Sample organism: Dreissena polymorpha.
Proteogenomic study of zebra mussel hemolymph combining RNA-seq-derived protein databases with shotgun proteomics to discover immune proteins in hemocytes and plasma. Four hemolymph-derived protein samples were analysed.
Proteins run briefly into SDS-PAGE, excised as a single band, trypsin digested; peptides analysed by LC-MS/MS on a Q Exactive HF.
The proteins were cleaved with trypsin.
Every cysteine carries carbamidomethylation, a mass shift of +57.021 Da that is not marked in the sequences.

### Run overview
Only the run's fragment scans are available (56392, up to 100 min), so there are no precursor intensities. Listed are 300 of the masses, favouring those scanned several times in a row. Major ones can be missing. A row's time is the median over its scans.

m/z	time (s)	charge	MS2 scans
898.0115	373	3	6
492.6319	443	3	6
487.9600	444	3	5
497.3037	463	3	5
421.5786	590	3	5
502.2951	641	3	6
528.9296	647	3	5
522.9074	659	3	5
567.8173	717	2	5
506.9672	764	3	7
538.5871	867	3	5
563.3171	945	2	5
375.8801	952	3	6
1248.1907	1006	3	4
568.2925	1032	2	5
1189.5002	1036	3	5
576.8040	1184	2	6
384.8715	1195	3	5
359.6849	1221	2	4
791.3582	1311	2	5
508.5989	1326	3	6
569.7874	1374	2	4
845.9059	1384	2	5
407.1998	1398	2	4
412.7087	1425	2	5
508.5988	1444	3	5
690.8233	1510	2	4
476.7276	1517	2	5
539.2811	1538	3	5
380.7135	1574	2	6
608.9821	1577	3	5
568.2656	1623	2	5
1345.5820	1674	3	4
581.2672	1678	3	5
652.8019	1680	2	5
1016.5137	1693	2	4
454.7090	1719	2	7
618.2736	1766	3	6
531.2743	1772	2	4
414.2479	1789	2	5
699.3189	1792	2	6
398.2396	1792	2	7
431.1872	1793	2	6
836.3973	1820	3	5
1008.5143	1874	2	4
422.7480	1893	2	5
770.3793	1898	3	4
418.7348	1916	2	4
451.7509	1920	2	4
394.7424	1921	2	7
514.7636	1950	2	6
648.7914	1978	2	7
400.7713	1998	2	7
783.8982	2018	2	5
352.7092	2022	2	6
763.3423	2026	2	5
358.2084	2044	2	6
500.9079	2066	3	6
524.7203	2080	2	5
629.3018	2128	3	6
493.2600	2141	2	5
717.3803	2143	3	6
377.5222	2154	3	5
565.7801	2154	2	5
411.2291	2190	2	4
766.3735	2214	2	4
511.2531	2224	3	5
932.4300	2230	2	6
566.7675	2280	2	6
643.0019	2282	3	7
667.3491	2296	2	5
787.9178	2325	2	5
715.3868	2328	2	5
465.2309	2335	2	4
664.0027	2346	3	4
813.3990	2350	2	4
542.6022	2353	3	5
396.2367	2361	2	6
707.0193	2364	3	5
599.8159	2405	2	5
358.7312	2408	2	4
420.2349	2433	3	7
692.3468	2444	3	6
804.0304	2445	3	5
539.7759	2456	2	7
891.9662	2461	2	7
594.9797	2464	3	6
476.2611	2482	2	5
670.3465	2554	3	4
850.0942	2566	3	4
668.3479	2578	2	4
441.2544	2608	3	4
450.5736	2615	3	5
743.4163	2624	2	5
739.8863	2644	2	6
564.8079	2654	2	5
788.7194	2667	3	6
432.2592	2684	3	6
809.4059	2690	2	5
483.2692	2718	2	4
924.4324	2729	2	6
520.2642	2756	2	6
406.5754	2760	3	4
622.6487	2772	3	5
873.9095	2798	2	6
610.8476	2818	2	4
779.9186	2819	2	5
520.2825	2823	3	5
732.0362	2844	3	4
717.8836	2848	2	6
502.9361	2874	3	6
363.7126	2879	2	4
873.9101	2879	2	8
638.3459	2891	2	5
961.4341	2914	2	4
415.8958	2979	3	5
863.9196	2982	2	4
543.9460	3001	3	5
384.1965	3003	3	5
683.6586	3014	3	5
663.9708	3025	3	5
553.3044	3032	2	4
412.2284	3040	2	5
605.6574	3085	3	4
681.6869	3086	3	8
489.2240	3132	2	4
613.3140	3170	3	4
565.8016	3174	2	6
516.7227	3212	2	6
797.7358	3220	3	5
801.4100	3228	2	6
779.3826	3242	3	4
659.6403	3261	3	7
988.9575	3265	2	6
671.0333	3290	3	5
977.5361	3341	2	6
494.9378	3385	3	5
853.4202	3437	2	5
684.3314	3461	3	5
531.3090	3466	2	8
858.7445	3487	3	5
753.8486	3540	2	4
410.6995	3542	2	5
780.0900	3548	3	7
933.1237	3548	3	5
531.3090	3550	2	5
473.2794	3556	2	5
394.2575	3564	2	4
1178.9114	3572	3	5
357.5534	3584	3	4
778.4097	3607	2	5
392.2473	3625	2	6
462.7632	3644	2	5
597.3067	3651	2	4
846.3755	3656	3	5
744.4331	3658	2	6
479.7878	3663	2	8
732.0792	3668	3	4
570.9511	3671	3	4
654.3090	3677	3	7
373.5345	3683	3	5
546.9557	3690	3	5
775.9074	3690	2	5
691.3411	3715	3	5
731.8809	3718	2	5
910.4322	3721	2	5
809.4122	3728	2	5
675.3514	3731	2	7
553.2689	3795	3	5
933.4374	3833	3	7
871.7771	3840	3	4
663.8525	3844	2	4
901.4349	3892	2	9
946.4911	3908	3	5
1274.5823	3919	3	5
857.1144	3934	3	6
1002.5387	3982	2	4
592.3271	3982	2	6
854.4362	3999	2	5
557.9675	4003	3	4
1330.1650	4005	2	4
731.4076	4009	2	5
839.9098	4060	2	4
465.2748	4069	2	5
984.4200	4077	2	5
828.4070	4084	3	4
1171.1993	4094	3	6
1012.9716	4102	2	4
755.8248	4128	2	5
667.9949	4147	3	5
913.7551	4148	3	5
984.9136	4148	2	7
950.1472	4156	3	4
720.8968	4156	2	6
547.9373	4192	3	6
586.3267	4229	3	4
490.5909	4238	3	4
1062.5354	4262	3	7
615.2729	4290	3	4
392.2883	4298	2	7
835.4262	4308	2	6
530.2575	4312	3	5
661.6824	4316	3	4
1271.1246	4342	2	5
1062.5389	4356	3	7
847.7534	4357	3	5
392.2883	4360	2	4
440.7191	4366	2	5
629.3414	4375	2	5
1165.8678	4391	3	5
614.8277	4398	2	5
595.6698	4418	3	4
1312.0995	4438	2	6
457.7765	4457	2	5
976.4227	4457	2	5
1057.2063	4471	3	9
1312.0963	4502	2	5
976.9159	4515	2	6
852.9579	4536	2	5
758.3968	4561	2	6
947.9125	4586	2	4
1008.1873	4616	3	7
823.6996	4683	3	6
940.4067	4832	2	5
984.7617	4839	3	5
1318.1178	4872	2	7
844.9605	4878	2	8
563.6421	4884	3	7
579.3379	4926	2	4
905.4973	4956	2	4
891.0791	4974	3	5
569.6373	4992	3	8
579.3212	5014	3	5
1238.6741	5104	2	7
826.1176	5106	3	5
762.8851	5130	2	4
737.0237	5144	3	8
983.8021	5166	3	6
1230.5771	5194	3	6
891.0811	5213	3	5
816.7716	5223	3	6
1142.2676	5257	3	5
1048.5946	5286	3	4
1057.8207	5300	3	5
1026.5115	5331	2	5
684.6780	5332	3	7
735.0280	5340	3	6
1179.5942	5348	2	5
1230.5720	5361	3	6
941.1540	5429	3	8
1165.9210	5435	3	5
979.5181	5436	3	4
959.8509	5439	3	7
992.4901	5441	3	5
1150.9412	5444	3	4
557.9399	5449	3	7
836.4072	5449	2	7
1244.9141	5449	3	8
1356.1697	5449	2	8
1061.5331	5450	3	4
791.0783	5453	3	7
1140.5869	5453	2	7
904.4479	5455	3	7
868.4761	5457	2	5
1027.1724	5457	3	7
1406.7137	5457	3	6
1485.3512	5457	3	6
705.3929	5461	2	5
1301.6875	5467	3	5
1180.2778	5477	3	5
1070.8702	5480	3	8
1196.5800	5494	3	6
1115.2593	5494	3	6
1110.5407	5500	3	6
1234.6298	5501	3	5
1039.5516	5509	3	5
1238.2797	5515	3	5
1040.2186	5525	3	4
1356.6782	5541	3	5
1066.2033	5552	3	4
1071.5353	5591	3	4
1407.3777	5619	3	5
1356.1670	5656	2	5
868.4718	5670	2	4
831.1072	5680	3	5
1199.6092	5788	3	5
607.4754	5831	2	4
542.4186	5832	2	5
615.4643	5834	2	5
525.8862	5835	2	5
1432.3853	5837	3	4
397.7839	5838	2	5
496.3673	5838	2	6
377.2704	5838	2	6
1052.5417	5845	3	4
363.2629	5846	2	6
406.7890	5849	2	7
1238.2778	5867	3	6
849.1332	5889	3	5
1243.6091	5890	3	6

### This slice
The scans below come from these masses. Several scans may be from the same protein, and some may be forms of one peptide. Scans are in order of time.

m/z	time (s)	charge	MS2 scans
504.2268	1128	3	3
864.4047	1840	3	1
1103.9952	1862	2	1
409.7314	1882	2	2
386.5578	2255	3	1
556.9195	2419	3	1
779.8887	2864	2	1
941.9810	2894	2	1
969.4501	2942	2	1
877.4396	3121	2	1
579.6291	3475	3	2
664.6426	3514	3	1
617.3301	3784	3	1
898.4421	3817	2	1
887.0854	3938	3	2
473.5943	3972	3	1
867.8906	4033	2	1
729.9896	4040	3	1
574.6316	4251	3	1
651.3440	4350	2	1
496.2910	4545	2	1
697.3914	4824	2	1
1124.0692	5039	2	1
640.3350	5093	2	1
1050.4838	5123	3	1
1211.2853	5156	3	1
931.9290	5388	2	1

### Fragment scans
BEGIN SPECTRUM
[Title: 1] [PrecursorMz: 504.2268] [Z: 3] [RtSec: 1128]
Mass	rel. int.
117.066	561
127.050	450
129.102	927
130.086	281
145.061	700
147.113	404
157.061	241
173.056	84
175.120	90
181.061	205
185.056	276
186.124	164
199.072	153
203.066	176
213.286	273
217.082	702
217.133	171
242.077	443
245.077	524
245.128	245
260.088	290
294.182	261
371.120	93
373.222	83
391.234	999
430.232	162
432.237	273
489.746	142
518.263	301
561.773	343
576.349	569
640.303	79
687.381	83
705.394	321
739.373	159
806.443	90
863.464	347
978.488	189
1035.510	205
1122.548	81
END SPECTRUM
Identified fragments: 117.066 a2; 127.050 b2-H2O; 129.102 y1-H2O; 130.086 y1-NH3; 145.061 b2; 147.113 y1; 173.056 internal-GD; 185.056 internal-SD-H2O; 186.124 internal-GK; 199.072 internal-ES-H2O; 203.066 internal-SD; 217.082 internal-ES; 217.133 internal-PF-CO; 242.077 b3-H2O; 245.077 internal-DE; 245.128 internal-PF; 260.088 b3; 294.182 y2; 371.120 b4-H2O; 373.222 y3-H2O; 391.234 y3; 432.237 y8²⁺; 489.746 y9²⁺; 518.263 y10²⁺; 561.773 y11²⁺; 576.349 y5; 687.381 y6-H2O; 705.394 y6; 806.443 y7; 863.464 y8; 978.488 y9; 1035.510 y10; 1122.548 y11
Leading candidate: GSDESGDGTEGKPFK - 0.99

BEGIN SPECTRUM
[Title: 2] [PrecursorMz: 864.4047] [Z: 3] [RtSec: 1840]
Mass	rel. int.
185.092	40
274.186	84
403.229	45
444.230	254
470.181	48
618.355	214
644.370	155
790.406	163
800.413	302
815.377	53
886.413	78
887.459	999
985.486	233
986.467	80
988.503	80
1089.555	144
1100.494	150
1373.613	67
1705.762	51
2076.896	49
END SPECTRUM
Identified fragments: 274.186 y2; 403.229 y3; 444.230 y8²⁺; 618.355 y5; 790.406 y7; 815.377 b7; 886.413 b8; 887.459 y8; 985.486 b9; 988.503 y9; 1089.555 y10; 1100.494 b10; 1373.613 b13; 1705.762 y16
Leading candidate: KLAEEDEAVDGTDETTPGDSKEVR - 0.99

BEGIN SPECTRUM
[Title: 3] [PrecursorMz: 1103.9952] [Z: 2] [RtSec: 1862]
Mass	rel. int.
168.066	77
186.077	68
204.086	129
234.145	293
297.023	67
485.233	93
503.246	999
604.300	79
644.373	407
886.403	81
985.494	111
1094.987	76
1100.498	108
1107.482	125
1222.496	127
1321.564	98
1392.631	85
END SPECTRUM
Relative to scan 2, the neutral mass is about 384.22 Da lighter. Shared peaks include that scan's b8, b9 and b10. Moved by the same mass: scan 2's y5 to 234.145 (y2 here), y8 to 503.246 (y5 here), y9 to 604.300 (y6 here), y16 to 1321.564 (y13 here).
Identified fragments: 234.145 y2; 485.233 y5-H2O; 503.246 y5; 604.300 y6; 886.403 b8; 985.494 b9; 1094.987 prec-H2O²⁺; 1100.498 b10; 1107.482 y11; 1222.496 y12; 1321.564 y13; 1392.631 y14
Leading candidate: KLAEEDEAVDGTDETTPGDSK - 0.90

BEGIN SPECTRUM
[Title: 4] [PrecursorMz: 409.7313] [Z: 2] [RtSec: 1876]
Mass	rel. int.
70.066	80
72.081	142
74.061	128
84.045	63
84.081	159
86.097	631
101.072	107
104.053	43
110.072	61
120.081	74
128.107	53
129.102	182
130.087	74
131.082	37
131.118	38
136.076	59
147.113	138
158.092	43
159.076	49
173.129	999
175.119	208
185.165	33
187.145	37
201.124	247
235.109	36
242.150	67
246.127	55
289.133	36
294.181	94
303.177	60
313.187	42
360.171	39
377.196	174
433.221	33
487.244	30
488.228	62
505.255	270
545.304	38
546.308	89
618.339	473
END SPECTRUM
Identified fragments: 72.081 imm V; 74.061 a1; 84.045 imm Q-NH3; 86.097 imm L/I; 101.072 imm Q; 104.053 imm M; 158.092 y1-NH3; 173.129 a2; 175.119 y1; 201.124 b2; 242.150 internal-IQ; 289.133 y2-NH3; 313.187 internal-IQA; 360.171 y3-NH3; 377.196 y3; 487.244 y4-H2O; 488.228 y4-NH3; 505.255 y4; 618.339 y5
Leading candidate: TVIQAMR - 0.90

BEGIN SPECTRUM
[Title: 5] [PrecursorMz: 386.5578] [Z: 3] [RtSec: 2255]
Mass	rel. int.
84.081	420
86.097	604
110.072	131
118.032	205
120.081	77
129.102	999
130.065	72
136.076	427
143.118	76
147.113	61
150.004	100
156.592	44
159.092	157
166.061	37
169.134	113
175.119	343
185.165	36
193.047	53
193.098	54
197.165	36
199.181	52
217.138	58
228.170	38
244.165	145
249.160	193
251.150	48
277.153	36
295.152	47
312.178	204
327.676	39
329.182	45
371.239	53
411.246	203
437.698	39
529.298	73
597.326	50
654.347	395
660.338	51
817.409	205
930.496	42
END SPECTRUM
Identified fragments: 84.081 imm K-NH3; 86.097 imm L/I; 110.072 imm H; 136.076 imm Y; 156.592 y2²⁺; 159.092 imm W; 175.119 y1; 228.170 b2; 249.160 internal-LY-CO; 277.153 internal-LY; 295.152 y2-NH3; 312.178 y2; 327.676 y5²⁺; 411.246 y3; 597.326 y4; 654.347 y5; 817.409 y6; 930.496 y7
Leading candidate: VKLYGWVHR - 0.99

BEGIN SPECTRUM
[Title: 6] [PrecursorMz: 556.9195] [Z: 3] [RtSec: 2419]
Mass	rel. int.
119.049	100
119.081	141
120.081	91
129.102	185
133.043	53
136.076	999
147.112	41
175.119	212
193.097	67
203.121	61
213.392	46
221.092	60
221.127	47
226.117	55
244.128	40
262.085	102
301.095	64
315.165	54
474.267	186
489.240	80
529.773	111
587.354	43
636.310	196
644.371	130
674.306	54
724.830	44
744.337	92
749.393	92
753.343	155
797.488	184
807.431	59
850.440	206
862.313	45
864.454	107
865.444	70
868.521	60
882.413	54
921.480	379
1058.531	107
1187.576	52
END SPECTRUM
Identified fragments: 133.043 imm C(cam); 136.076 imm Y; 175.119 y1; 193.097 a2; 221.092 b2; 262.085 internal-TC; 474.267 y4; 529.773 y10²⁺; 587.354 y5; 644.371 y6; 674.306 y12²⁺; 724.830 y13²⁺; 744.337 y14-H2O²⁺; 753.343 y14²⁺; 807.431 y7; 862.313 b8; 864.454 y8; 921.480 y9; 1058.531 y10; 1187.576 y11
Leading candidate: YGTCEHGGYGLGLER - 0.99

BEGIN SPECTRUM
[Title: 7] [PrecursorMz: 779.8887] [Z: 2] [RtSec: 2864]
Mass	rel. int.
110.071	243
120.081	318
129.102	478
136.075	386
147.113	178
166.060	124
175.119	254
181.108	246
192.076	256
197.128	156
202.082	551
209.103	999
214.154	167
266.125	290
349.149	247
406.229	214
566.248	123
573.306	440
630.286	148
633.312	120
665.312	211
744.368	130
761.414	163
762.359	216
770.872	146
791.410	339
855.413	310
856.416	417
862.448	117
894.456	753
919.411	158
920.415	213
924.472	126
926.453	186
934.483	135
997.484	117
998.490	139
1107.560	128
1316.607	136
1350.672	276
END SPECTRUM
Identified fragments: 110.071 imm H; 129.102 y1-H2O; 136.075 imm Y; 147.113 y1; 181.108 a2; 197.128 internal-VP; 209.103 b2; 266.125 b3; 406.229 y4; 566.248 b5; 665.312 b6; 744.368 y13²⁺; 762.359 b7; 770.872 prec-H2O²⁺; 894.456 y8; 1107.560 y10; 1350.672 y12
Leading candidate: AHGWNVPYVETSAK - 0.99

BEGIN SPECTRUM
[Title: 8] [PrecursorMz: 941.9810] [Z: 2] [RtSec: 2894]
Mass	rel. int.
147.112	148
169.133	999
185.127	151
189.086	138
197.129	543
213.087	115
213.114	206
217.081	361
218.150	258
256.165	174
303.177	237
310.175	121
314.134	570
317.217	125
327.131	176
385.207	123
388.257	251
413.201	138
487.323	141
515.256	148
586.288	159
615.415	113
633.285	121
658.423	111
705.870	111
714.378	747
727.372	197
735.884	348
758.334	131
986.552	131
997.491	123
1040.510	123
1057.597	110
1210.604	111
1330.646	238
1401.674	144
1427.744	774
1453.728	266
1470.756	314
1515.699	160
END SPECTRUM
Identified fragments: -
Leading candidate: no peptide assigned

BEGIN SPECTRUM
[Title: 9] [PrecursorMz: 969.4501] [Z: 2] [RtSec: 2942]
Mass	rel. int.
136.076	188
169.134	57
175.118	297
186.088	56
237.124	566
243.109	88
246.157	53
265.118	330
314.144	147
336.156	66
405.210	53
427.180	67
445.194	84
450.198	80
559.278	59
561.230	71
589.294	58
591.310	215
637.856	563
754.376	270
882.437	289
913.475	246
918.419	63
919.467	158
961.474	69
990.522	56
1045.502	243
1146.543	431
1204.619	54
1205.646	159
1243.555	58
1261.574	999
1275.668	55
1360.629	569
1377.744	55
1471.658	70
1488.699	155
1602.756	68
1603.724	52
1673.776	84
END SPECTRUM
Identified fragments: 136.076 imm Y; 175.118 y1; 186.088 internal-AN; 237.124 a2; 243.109 internal-NQ; 265.118 b2; 314.144 internal-ANQ; 336.156 b3; 405.210 y3; 450.198 b4; 561.230 b5-NH3; 591.310 y5; 754.376 y6; 882.437 y7; 1045.502 y8; 1146.543 y9; 1243.555 y10-H2O; 1261.574 y10; 1360.629 y11; 1471.658 y12-NH3; 1488.699 y12; 1602.756 y13; 1673.776 y14
Leading candidate: TYANQVDTYQYSVTER - 0.99

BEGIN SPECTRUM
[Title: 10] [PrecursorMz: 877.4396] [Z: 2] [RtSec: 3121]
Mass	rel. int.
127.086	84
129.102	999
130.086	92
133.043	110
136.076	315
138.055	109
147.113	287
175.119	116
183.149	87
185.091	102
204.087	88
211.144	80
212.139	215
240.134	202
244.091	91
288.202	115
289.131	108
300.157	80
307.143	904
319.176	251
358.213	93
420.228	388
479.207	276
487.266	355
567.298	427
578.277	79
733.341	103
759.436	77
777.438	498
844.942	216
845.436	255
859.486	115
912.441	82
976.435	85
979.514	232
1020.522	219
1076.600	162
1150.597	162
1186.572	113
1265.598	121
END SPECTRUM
Identified fragments: 129.102 y1-H2O; 130.086 y1-NH3; 133.043 imm C(cam); 147.113 y1; 212.139 b2-CH4SO; 289.131 y2-H2O; 307.143 y2; 358.213 internal-PIF; 420.228 y3; 567.298 y4; 733.341 b6; 777.438 y6; 844.942 prec-CH4SO²⁺; 845.436 prec-CH4SO²⁺ M+1; 912.441 b8-CH4SO; 976.435 b8; 1020.522 y8; 1186.572 b10
Leading candidate: KM(ox)TDQINEPIFLCK as its M+1 isotope - 0.90

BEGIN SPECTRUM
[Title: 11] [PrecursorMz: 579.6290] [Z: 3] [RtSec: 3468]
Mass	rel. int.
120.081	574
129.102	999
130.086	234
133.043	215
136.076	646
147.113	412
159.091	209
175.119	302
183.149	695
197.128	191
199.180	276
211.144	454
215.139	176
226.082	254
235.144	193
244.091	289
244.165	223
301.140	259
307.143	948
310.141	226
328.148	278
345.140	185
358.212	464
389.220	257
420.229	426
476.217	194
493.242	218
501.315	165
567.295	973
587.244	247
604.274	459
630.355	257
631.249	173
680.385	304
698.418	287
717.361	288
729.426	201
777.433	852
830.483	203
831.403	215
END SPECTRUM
Identified fragments: 120.081 imm F; 129.102 y1-H2O; 130.086 y1-NH3; 133.043 imm C(cam); 147.113 y1; 183.149 internal-PI-CO; 211.144 internal-PI; 244.091 internal-DQ; 307.143 y2; 345.140 internal-TDQ; 358.212 internal-PIF; 389.220 y6²⁺; 420.229 y3; 476.217 b4; 567.295 y4; 587.244 b5-NH3; 604.274 b5; 680.385 y5; 717.361 b6; 777.433 y6; 831.403 b7
Leading candidate: KMTDQINEPIFLCK - 0.99

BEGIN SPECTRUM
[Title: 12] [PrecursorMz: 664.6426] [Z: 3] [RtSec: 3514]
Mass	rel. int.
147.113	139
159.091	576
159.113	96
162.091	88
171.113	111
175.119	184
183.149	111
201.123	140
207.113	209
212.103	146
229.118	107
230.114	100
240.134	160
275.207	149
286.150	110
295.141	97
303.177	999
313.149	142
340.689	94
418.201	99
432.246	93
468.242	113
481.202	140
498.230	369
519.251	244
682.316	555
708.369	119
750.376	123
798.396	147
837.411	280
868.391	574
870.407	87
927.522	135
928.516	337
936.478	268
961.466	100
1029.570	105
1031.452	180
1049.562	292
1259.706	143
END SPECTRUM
Identified fragments: 159.091 imm W; 175.119 y1; 201.123 internal-ID-CO; 229.118 internal-ID; 240.134 b2-H2O; 286.150 y2-NH3; 295.141 internal-PTN-H2O; 303.177 y2; 313.149 internal-PTN; 418.201 y3; 468.242 b4-H2O; 519.251 y4; 682.316 y5; 798.396 b7; 868.391 y6; 961.466 b8; 1031.452 y7
Leading candidate: EKIDPTNYYWYTDQR - 0.99
Another precursor seems to contribute: FSPNTANPIIVSSSWDKK, charge 3, m/z 664.34; its peaks: 147.113 y1; 275.207 y2; 750.376 y6; 837.411 y7; 936.478 y8; 1049.562 y9; 1259.706 y11

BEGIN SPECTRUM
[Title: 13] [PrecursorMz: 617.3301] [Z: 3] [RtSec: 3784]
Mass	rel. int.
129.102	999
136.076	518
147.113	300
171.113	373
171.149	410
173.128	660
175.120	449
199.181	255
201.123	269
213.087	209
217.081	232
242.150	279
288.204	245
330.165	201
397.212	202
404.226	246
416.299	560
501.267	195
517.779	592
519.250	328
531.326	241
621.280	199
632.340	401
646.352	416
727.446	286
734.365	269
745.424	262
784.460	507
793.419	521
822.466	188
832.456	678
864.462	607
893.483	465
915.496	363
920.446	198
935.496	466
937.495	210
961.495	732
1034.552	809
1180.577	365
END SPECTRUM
Identified fragments: 129.102 y1-H2O; 147.113 y1; 330.165 internal-SEI; 397.212 y6²⁺; 416.299 y3; 531.326 y4; 646.352 y5; 727.446 b7; 784.460 b8; 793.419 y6; 864.462 y7; 915.496 b9; 935.496 y8; 1180.577 y11
Leading candidate: KVSEILGGMAAFDDLRK - 0.99

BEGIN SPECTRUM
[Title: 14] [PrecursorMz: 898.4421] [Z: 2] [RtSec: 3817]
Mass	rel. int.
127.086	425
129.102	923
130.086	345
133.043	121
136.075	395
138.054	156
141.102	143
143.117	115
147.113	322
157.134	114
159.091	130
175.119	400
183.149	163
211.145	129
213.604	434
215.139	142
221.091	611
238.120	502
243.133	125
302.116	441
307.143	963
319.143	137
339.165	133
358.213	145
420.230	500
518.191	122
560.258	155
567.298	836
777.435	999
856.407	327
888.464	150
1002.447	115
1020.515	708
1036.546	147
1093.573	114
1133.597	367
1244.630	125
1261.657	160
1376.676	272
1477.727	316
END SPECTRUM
Relative to scan 11, this peptide measures about 59.00 Da heavier. Shared peaks include scan 11's y1, y2, y3, y4 and y6.
Identified fragments: 129.102 y1-H2O; 130.086 y1-NH3; 133.043 imm C(cam); 147.113 y1; 183.149 internal-PI-CO; 211.145 internal-PI; 302.116 b2-NH3; 307.143 y2; 319.143 b2; 358.213 internal-PIF; 420.230 y3; 518.191 b4-NH3; 567.298 y4; 777.435 y6; 888.464 y7-H2O; 1020.515 y8; 1133.597 y9; 1244.630 y10-NH3; 1261.657 y10; 1376.676 b11; 1477.727 y12
Leading candidate: K(carb)M(ox)TDQINEPIFLCK - 0.90

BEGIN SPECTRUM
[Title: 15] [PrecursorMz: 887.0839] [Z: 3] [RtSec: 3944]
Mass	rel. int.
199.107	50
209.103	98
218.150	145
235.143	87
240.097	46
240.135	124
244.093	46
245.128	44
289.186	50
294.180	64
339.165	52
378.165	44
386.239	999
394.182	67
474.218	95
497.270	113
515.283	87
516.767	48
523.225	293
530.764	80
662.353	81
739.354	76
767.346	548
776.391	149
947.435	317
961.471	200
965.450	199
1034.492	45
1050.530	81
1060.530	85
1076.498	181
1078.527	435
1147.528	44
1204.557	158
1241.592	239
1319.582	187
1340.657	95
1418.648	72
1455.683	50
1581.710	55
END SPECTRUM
Identified fragments: 199.107 internal-PT; 209.103 b2; 218.150 y2; 240.135 internal-PAA; 244.093 internal-DGA; 245.128 internal-PF; 289.186 y3; 378.165 internal-YVD; 386.239 y4; 394.182 b4; 474.218 b9-H2O²⁺; 497.270 y5-H2O; 515.283 y5; 523.225 b5; 530.764 b10-H2O²⁺; 662.353 y6; 739.354 a7; 767.346 b7; 776.391 y7; 947.435 b9-H2O; 961.471 y9; 965.450 b9; 1050.530 a10; 1076.498 y10; 1078.527 b10; 1147.528 y11; 1204.557 y12; 1241.592 b11; 1319.582 y13; 1340.657 b12; 1418.648 y14; 1455.683 b13; 1581.710 y15
Leading candidate: HAGQEPFPTIYVDGADGQNFEPAAK - 0.99

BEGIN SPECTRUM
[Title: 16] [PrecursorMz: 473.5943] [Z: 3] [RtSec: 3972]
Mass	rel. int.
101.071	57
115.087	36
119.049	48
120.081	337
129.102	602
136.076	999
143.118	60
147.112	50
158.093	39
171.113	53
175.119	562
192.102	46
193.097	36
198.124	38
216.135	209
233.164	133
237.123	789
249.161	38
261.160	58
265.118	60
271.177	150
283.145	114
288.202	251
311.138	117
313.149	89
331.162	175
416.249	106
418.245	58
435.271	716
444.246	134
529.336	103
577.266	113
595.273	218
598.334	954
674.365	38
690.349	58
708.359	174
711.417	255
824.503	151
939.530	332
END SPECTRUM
Identified fragments: 120.081 imm F; 136.076 imm Y; 158.093 y1-NH3; 175.119 y1; 198.124 internal-SK-H2O; 216.135 internal-SK; 233.164 internal-FI-CO; 237.123 a2; 261.160 internal-FI; 265.118 b2; 271.177 y2-NH3; 283.145 internal-YF-CO; 288.202 y2; 311.138 internal-YF; 313.149 internal-SKD-H2O; 331.162 internal-SKD; 418.245 y3-NH3; 435.271 y3; 444.246 internal-SKDI; 577.266 b5-H2O; 595.273 b5; 598.334 y4; 690.349 b6-H2O; 708.359 b6; 711.417 y5; 824.503 y6; 939.530 y7
Leading candidate: TYSKDILYFIR - 0.99

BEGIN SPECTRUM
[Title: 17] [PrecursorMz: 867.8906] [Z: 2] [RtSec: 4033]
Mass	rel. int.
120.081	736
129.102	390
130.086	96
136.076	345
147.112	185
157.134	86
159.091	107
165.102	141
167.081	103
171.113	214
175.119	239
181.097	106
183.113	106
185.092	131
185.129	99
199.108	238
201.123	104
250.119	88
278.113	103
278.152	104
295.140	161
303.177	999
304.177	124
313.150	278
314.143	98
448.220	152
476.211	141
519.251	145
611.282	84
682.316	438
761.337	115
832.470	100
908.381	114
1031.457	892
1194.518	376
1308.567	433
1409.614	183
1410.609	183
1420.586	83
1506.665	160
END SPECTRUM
Against scan 12, this peptide measures about 257.14 Da lighter. The peaks in common include scan 12's y1, y2, y4, y5 and y7.
Identified fragments: 136.076 imm Y; 159.091 imm W; 171.113 internal-PT-CO; 175.119 y1; 181.097 internal-PT-H2O; 199.108 internal-PT; 201.123 a2; 250.119 internal-NY-CO; 278.113 internal-NY; 295.140 internal-PTN-H2O; 303.177 y2; 313.150 internal-PTN; 476.211 internal-PTNY; 519.251 y4; 682.316 y5; 1031.457 y7; 1194.518 y8; 1308.567 y9; 1409.614 y10; 1410.609 y10 M+1; 1506.665 y11
Leading candidate: IDPTNYYWYTDQR - 0.99

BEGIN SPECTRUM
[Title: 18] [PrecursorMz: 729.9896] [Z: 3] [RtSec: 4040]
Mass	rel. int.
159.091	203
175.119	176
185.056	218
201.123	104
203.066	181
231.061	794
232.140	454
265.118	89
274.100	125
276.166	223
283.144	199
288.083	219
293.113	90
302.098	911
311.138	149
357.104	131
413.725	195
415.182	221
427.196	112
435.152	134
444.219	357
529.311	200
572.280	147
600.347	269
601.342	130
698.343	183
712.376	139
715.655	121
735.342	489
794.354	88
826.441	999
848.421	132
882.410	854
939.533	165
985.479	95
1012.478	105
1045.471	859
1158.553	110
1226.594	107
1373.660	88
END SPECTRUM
Identified fragments: 203.066 a2; 231.061 b2; 288.083 b3; 357.104 b4-H2O; 413.725 y7²⁺; 435.152 internal-FGDD; 529.311 y4; 600.347 y5; 826.441 y7; 939.533 y8; 1226.594 y11; 1373.660 y12
Leading candidate: DDGSFYEFGDDIPEAPERK as its M+1 isotope - 0.90

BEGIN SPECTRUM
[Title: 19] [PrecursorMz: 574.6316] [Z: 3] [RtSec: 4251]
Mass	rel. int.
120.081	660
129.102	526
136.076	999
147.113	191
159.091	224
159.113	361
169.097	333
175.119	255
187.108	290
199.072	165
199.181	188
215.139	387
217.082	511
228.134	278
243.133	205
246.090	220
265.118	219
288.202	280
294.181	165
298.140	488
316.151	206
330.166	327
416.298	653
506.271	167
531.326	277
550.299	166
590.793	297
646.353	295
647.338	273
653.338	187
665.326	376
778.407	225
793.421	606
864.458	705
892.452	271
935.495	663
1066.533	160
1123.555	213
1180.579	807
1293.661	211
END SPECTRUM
Against scan 13, this peptide measures about 128.10 Da lighter. Shared peaks include scan 13's y1, y3, y4, y5, y6, y7, y8 and y11.
Identified fragments: 120.081 imm F; 129.102 y1-H2O; 147.113 y1; 159.113 a2; 169.097 b2-H2O; 187.108 b2; 199.072 internal-SE-H2O; 215.139 internal-EI-CO; 217.082 internal-SE; 228.134 internal-LGG; 243.133 internal-EI; 246.090 internal-GGM; 298.140 b3-H2O; 316.151 b3; 330.166 internal-SEI; 416.298 y3; 531.326 y4; 590.793 y11²⁺; 646.353 y5; 647.338 y12²⁺; 793.421 y6; 864.458 y7; 935.495 y8; 1066.533 y9; 1123.555 y10; 1180.579 y11; 1293.661 y12
Leading candidate: VSEILGGMAAFDDLRK - 0.90

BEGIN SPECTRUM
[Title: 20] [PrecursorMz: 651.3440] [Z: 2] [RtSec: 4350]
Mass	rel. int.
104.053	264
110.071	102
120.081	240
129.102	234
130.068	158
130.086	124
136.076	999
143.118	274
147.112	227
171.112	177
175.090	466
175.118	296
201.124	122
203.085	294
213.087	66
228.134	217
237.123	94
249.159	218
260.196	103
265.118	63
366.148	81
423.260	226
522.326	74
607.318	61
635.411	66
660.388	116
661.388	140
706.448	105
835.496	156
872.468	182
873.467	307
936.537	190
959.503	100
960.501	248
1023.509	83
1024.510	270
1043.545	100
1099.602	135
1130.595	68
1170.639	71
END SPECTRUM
Identified fragments: 104.053 imm M; 129.102 y1-H2O; 130.086 y1-NH3; 136.076 imm Y; 147.112 y1; 175.090 a2; 203.085 b2; 237.123 internal-YT-CO; 260.196 y2; 265.118 internal-YT; 366.148 b3; 423.260 y3; 522.326 y4; 635.411 y5; 706.448 y6; 835.496 y7; 936.537 y8; 1099.602 y9; 1170.639 y10
Leading candidate: MAYTEALVYLK - 0.99

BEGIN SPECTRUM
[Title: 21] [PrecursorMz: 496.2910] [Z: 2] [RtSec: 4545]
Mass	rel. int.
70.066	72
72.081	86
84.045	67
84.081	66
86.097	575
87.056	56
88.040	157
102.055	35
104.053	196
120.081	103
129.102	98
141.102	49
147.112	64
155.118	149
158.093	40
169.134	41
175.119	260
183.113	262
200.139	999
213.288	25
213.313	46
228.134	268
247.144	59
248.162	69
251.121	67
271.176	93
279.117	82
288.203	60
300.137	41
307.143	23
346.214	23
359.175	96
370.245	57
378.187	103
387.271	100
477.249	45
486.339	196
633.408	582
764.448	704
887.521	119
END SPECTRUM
Identified fragments: 72.081 imm V; 86.097 imm L/I; 87.056 a1; 104.053 imm M; 120.081 imm F; 158.093 y1-NH3; 175.119 y1; 200.139 a2; 228.134 b2; 247.144 internal-FV; 251.121 internal-MF-CO; 271.176 y2-NH3; 279.117 internal-MF; 288.203 y2; 346.214 internal-FVV; 359.175 b3; 370.245 y3-NH3; 378.187 internal-MFV; 387.271 y3; 477.249 internal-MFVV; 486.339 y4; 633.408 y5; 764.448 y6
Leading candidate: NLMFVVLR - 0.99

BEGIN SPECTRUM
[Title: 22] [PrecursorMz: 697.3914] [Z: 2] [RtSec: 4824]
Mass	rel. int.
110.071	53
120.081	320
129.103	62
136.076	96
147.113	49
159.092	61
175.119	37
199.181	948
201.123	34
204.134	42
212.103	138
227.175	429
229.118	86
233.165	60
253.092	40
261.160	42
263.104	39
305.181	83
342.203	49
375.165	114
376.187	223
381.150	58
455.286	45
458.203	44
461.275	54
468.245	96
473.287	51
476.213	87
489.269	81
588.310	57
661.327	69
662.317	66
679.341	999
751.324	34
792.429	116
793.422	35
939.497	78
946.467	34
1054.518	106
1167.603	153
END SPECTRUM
Identified fragments: 120.081 imm F; 129.103 y1-H2O; 136.076 imm Y; 147.113 y1; 199.181 a2; 201.123 internal-LD-CO; 204.134 y2; 212.103 internal-PN; 227.175 b2; 229.118 internal-LD; 233.165 internal-FI-CO; 261.160 internal-FI; 263.104 internal-DF; 305.181 y3; 342.203 internal-ILD; 375.165 internal-PNY; 376.187 internal-LDF; 455.286 b4; 468.245 y4; 476.213 internal-PNYT; 489.269 internal-ILDF; 661.327 y6-H2O; 662.317 y6-NH3; 679.341 y6; 792.429 y7; 939.497 y8; 1054.518 y9; 1167.603 y10
Leading candidate: LILDFIPNYTGK - 0.99

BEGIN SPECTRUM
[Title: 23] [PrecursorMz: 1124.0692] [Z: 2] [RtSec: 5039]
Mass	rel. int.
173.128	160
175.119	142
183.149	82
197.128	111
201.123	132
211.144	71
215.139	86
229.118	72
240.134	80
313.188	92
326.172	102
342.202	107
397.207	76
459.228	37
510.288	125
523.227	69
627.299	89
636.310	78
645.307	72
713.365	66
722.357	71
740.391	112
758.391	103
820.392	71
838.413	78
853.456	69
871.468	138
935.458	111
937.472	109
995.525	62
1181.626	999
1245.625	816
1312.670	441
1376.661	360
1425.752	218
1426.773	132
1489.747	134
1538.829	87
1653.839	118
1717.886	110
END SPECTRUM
Identified fragments: 175.119 y1; 197.128 b2-H2O; 201.123 internal-DL-CO; 215.139 b2; 229.118 internal-DL; 326.172 b3-H2O; 342.202 internal-DLL; 459.228 y5-CH4SO; 523.227 y5; 627.299 b6-H2O; 636.310 y6; 645.307 b6; 758.391 b7; 853.456 b8-H2O; 871.468 b8; 935.458 y9; 1181.626 y12-CH4SO; 1245.625 y12; 1312.670 b12; 1376.661 y13; 1425.752 y14-CH4SO; 1489.747 y14; 1538.829 y15-CH4SO
Leading candidate: LTESVDLLMPNVGEIIGGSM(ox)R - 0.99

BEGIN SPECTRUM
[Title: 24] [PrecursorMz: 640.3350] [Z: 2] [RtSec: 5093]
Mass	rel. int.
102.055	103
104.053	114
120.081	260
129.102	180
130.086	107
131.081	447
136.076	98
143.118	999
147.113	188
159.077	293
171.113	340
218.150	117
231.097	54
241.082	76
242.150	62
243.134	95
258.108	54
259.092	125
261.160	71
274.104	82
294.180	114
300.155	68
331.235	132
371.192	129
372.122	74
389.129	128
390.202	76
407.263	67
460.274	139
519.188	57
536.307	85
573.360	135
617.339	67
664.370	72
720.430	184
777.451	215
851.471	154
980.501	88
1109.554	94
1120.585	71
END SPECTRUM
Identified fragments: 102.055 imm E; 104.053 imm M; 120.081 imm F; 129.102 y1-H2O; 130.086 y1-NH3; 143.118 a2; 147.113 y1; 171.113 b2; 218.150 y2; 231.097 internal-EE-CO; 241.082 internal-EE-H2O; 243.134 internal-IE; 259.092 internal-EE; 261.160 internal-FL; 300.155 b3; 331.235 y3; 390.202 internal-FLE; 460.274 y4; 573.360 y5; 720.430 y6; 851.471 y7; 1109.554 y9
Leading candidate: GIEEMFLELAK - 0.99

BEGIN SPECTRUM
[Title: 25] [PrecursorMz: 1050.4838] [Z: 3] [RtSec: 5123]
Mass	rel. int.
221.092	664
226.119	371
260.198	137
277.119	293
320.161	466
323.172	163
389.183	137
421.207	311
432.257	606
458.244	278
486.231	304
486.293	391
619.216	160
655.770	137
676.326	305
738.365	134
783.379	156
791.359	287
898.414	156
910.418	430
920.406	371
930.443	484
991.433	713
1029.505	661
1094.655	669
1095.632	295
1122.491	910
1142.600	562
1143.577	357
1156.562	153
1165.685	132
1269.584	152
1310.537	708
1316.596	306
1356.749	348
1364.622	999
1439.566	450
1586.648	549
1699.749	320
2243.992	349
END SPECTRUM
Identified fragments: 221.092 b2; 226.119 internal-PQ; 277.119 internal-FE; 320.161 b3; 323.172 internal-PPQ; 389.183 internal-PQY; 421.207 b4; 432.257 y3; 655.770 y11²⁺; 676.326 y5; 791.359 y6; 920.406 y7; 991.433 y8; 1122.491 y9; 1310.537 y11; 1364.622 y23²⁺; 1439.566 y12; 1586.648 y13; 1699.749 y14
Leading candidate: GYVTPPQYPEAFVLFEGMMAEDEDKER as its M+1 isotope - 0.99

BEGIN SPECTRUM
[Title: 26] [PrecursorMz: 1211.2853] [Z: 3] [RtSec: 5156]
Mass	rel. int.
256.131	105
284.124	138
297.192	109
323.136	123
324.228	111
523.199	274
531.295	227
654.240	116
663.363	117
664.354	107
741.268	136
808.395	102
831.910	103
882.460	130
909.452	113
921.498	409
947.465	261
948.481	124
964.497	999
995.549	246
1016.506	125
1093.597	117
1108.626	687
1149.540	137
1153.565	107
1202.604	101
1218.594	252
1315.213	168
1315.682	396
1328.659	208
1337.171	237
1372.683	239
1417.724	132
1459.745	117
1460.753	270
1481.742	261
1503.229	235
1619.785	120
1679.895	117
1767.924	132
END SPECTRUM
Identified fragments: 256.131 internal-PGT; 324.228 internal-LLP; 531.295 y5; 882.460 b7; 995.549 b8; 1016.506 y10; 1108.626 b9; 1218.594 y12
Leading candidate: AWQVFHLLLPGTPIVYYGDEIAMTNGNVAANQK as its M+1 isotope - 0.60 or another sequence or form - 0.40

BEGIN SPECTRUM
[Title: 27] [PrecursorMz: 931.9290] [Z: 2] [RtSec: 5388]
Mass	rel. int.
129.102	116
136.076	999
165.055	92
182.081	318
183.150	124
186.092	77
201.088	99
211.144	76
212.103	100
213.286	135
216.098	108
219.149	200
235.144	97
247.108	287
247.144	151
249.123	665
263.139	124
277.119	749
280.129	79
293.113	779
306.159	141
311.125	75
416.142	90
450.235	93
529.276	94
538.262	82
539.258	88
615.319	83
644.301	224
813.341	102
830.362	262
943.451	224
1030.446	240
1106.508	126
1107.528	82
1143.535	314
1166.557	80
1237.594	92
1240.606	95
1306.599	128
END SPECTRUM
Identified fragments: 136.076 imm Y; 182.081 y1; 183.150 internal-PL-CO; 201.088 b2; 211.144 internal-PL; 219.149 internal-VF-CO; 235.144 internal-YV-CO; 247.144 internal-VF; 249.123 internal-FE-CO; 263.139 internal-YV; 277.119 internal-FE; 280.129 b3-H2O; 293.113 y2-H2O; 311.125 y2; 416.142 internal-NDGE; 450.235 b5-H2O; 529.276 internal-PLGFN; 539.258 y4-H2O; 615.319 b6; 1030.446 b10; 1143.535 b11; 1306.599 b12
Leading candidate: EAPLGFNDGEIYVFEY - 0.90

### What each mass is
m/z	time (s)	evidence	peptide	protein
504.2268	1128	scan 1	GSDESGDGTEGKPFK	Asparagine--tRNA ligase, cytoplasmic (A0A9D4QSH3)
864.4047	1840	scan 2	KLAEEDEAVDGTDETTPGDSKEVR	Ig-like domain-containing protein (A0A9D4CT25)
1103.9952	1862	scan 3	KLAEEDEAVDGTDETTPGDSK	Ig-like domain-containing protein (A0A9D4CT25)
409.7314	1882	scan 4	TVIQAMR	Asparagine--tRNA ligase, cytoplasmic (A0A9D4QSH3)
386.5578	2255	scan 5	VKLYGWVHR	Asparagine--tRNA ligase, cytoplasmic (A0A9D4QSH3)
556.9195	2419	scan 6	YGTCEHGGYGLGLER	Asparagine--tRNA ligase, cytoplasmic (A0A9D4QSH3)
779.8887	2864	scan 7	AHGWNVPYVETSAK	small monomeric GTPase (A0A9D4C4B5)
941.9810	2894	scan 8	not assigned	-
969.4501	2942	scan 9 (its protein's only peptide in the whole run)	TYANQVDTYQYSVTER	Endoplasmic reticulum vesicle transporter C-terminal domain-containing protein (A0A9D4MS25) (rests on one peptide)
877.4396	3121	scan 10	KM(ox)TDQINEPIFLCK as its M+1 isotope	Asparagine--tRNA ligase, cytoplasmic (A0A9D4QSH3)
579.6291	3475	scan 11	KMTDQINEPIFLCK	Asparagine--tRNA ligase, cytoplasmic (A0A9D4QSH3)
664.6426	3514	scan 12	EKIDPTNYYWYTDQR	Asparagine--tRNA ligase, cytoplasmic (A0A9D4QSH3)
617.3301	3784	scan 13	KVSEILGGMAAFDDLRK	Glycosyl hydrolase family 13 catalytic domain-containing protein (A0A9D4R7K3)
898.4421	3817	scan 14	K(carb)M(ox)TDQINEPIFLCK	Asparagine--tRNA ligase, cytoplasmic (A0A9D4QSH3)
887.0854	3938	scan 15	HAGQEPFPTIYVDGADGQNFEPAAK	Asparagine--tRNA ligase, cytoplasmic (A0A9D4QSH3)
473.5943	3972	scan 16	TYSKDILYFIR	Glycosyl hydrolase family 13 catalytic domain-containing protein (A0A9D4R7K3)
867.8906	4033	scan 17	IDPTNYYWYTDQR	Asparagine--tRNA ligase, cytoplasmic (A0A9D4QSH3)
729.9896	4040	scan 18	DDGSFYEFGDDIPEAPERK as its M+1 isotope	Asparagine--tRNA ligase, cytoplasmic (A0A9D4QSH3)
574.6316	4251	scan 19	VSEILGGMAAFDDLRK	Glycosyl hydrolase family 13 catalytic domain-containing protein (A0A9D4R7K3)
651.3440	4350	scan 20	MAYTEALVYLK	Asparagine--tRNA ligase, cytoplasmic (A0A9D4QSH3)
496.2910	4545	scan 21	NLMFVVLR	Asparagine--tRNA ligase, cytoplasmic (A0A9D4QSH3)
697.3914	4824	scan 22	LILDFIPNYTGK	Glycosyl hydrolase family 13 catalytic domain-containing protein (A0A9D4R7K3)
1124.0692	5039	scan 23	LTESVDLLMPNVGEIIGGSM(ox)R	Asparagine--tRNA ligase, cytoplasmic (A0A9D4QSH3)
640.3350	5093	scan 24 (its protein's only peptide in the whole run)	GIEEMFLELAK	Ras-related protein Rab-21 (A0A9D4HVH8) (rests on one peptide)
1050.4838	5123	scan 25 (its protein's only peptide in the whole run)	GYVTPPQYPEAFVLFEGMMAEDEDKER as its M+1 isotope	Complex I-B14.7 (A0A9D4CUL2) (rests on one peptide)
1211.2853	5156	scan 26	AWQVFHLLLPGTPIVYYGDEIAMTNGNVAANQK as its M+1 isotope (uncertain)	Glycosyl hydrolase family 13 catalytic domain-containing protein (A0A9D4R7K3), if the peptide is right
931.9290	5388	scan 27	EAPLGFNDGEIYVFEY	Glycosyl hydrolase family 13 catalytic domain-containing protein (A0A9D4R7K3)

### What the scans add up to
- Scans 1, 4, 5, 6, 10, 11, 12, 14, 15, 17, 18, 20, 21 and 23: 12 peptides of Asparagine--tRNA ligase, cytoplasmic (DPMN_115453, A0A9D4QSH3). These scans cover residues 23-69, 137-145, 152-159, 400-410, 417-448, 467-487, 501-515 and 517-531 of its 557 residues.
- Scans 2 and 3: 2 peptides of Ig-like domain-containing protein (DPMN_056128, A0A9D4CT25). These scans cover residues 279-302 of its 306 residues.
- Scans 13, 16, 19, 22 and 27: 5 peptides of Glycosyl hydrolase family 13 catalytic domain-containing protein (DPMN_099351, A0A9D4R7K3). These scans cover residues 180-196, 205-216, 551-561 and 609-624 of its 624 residues. Scan 26 may belong here too.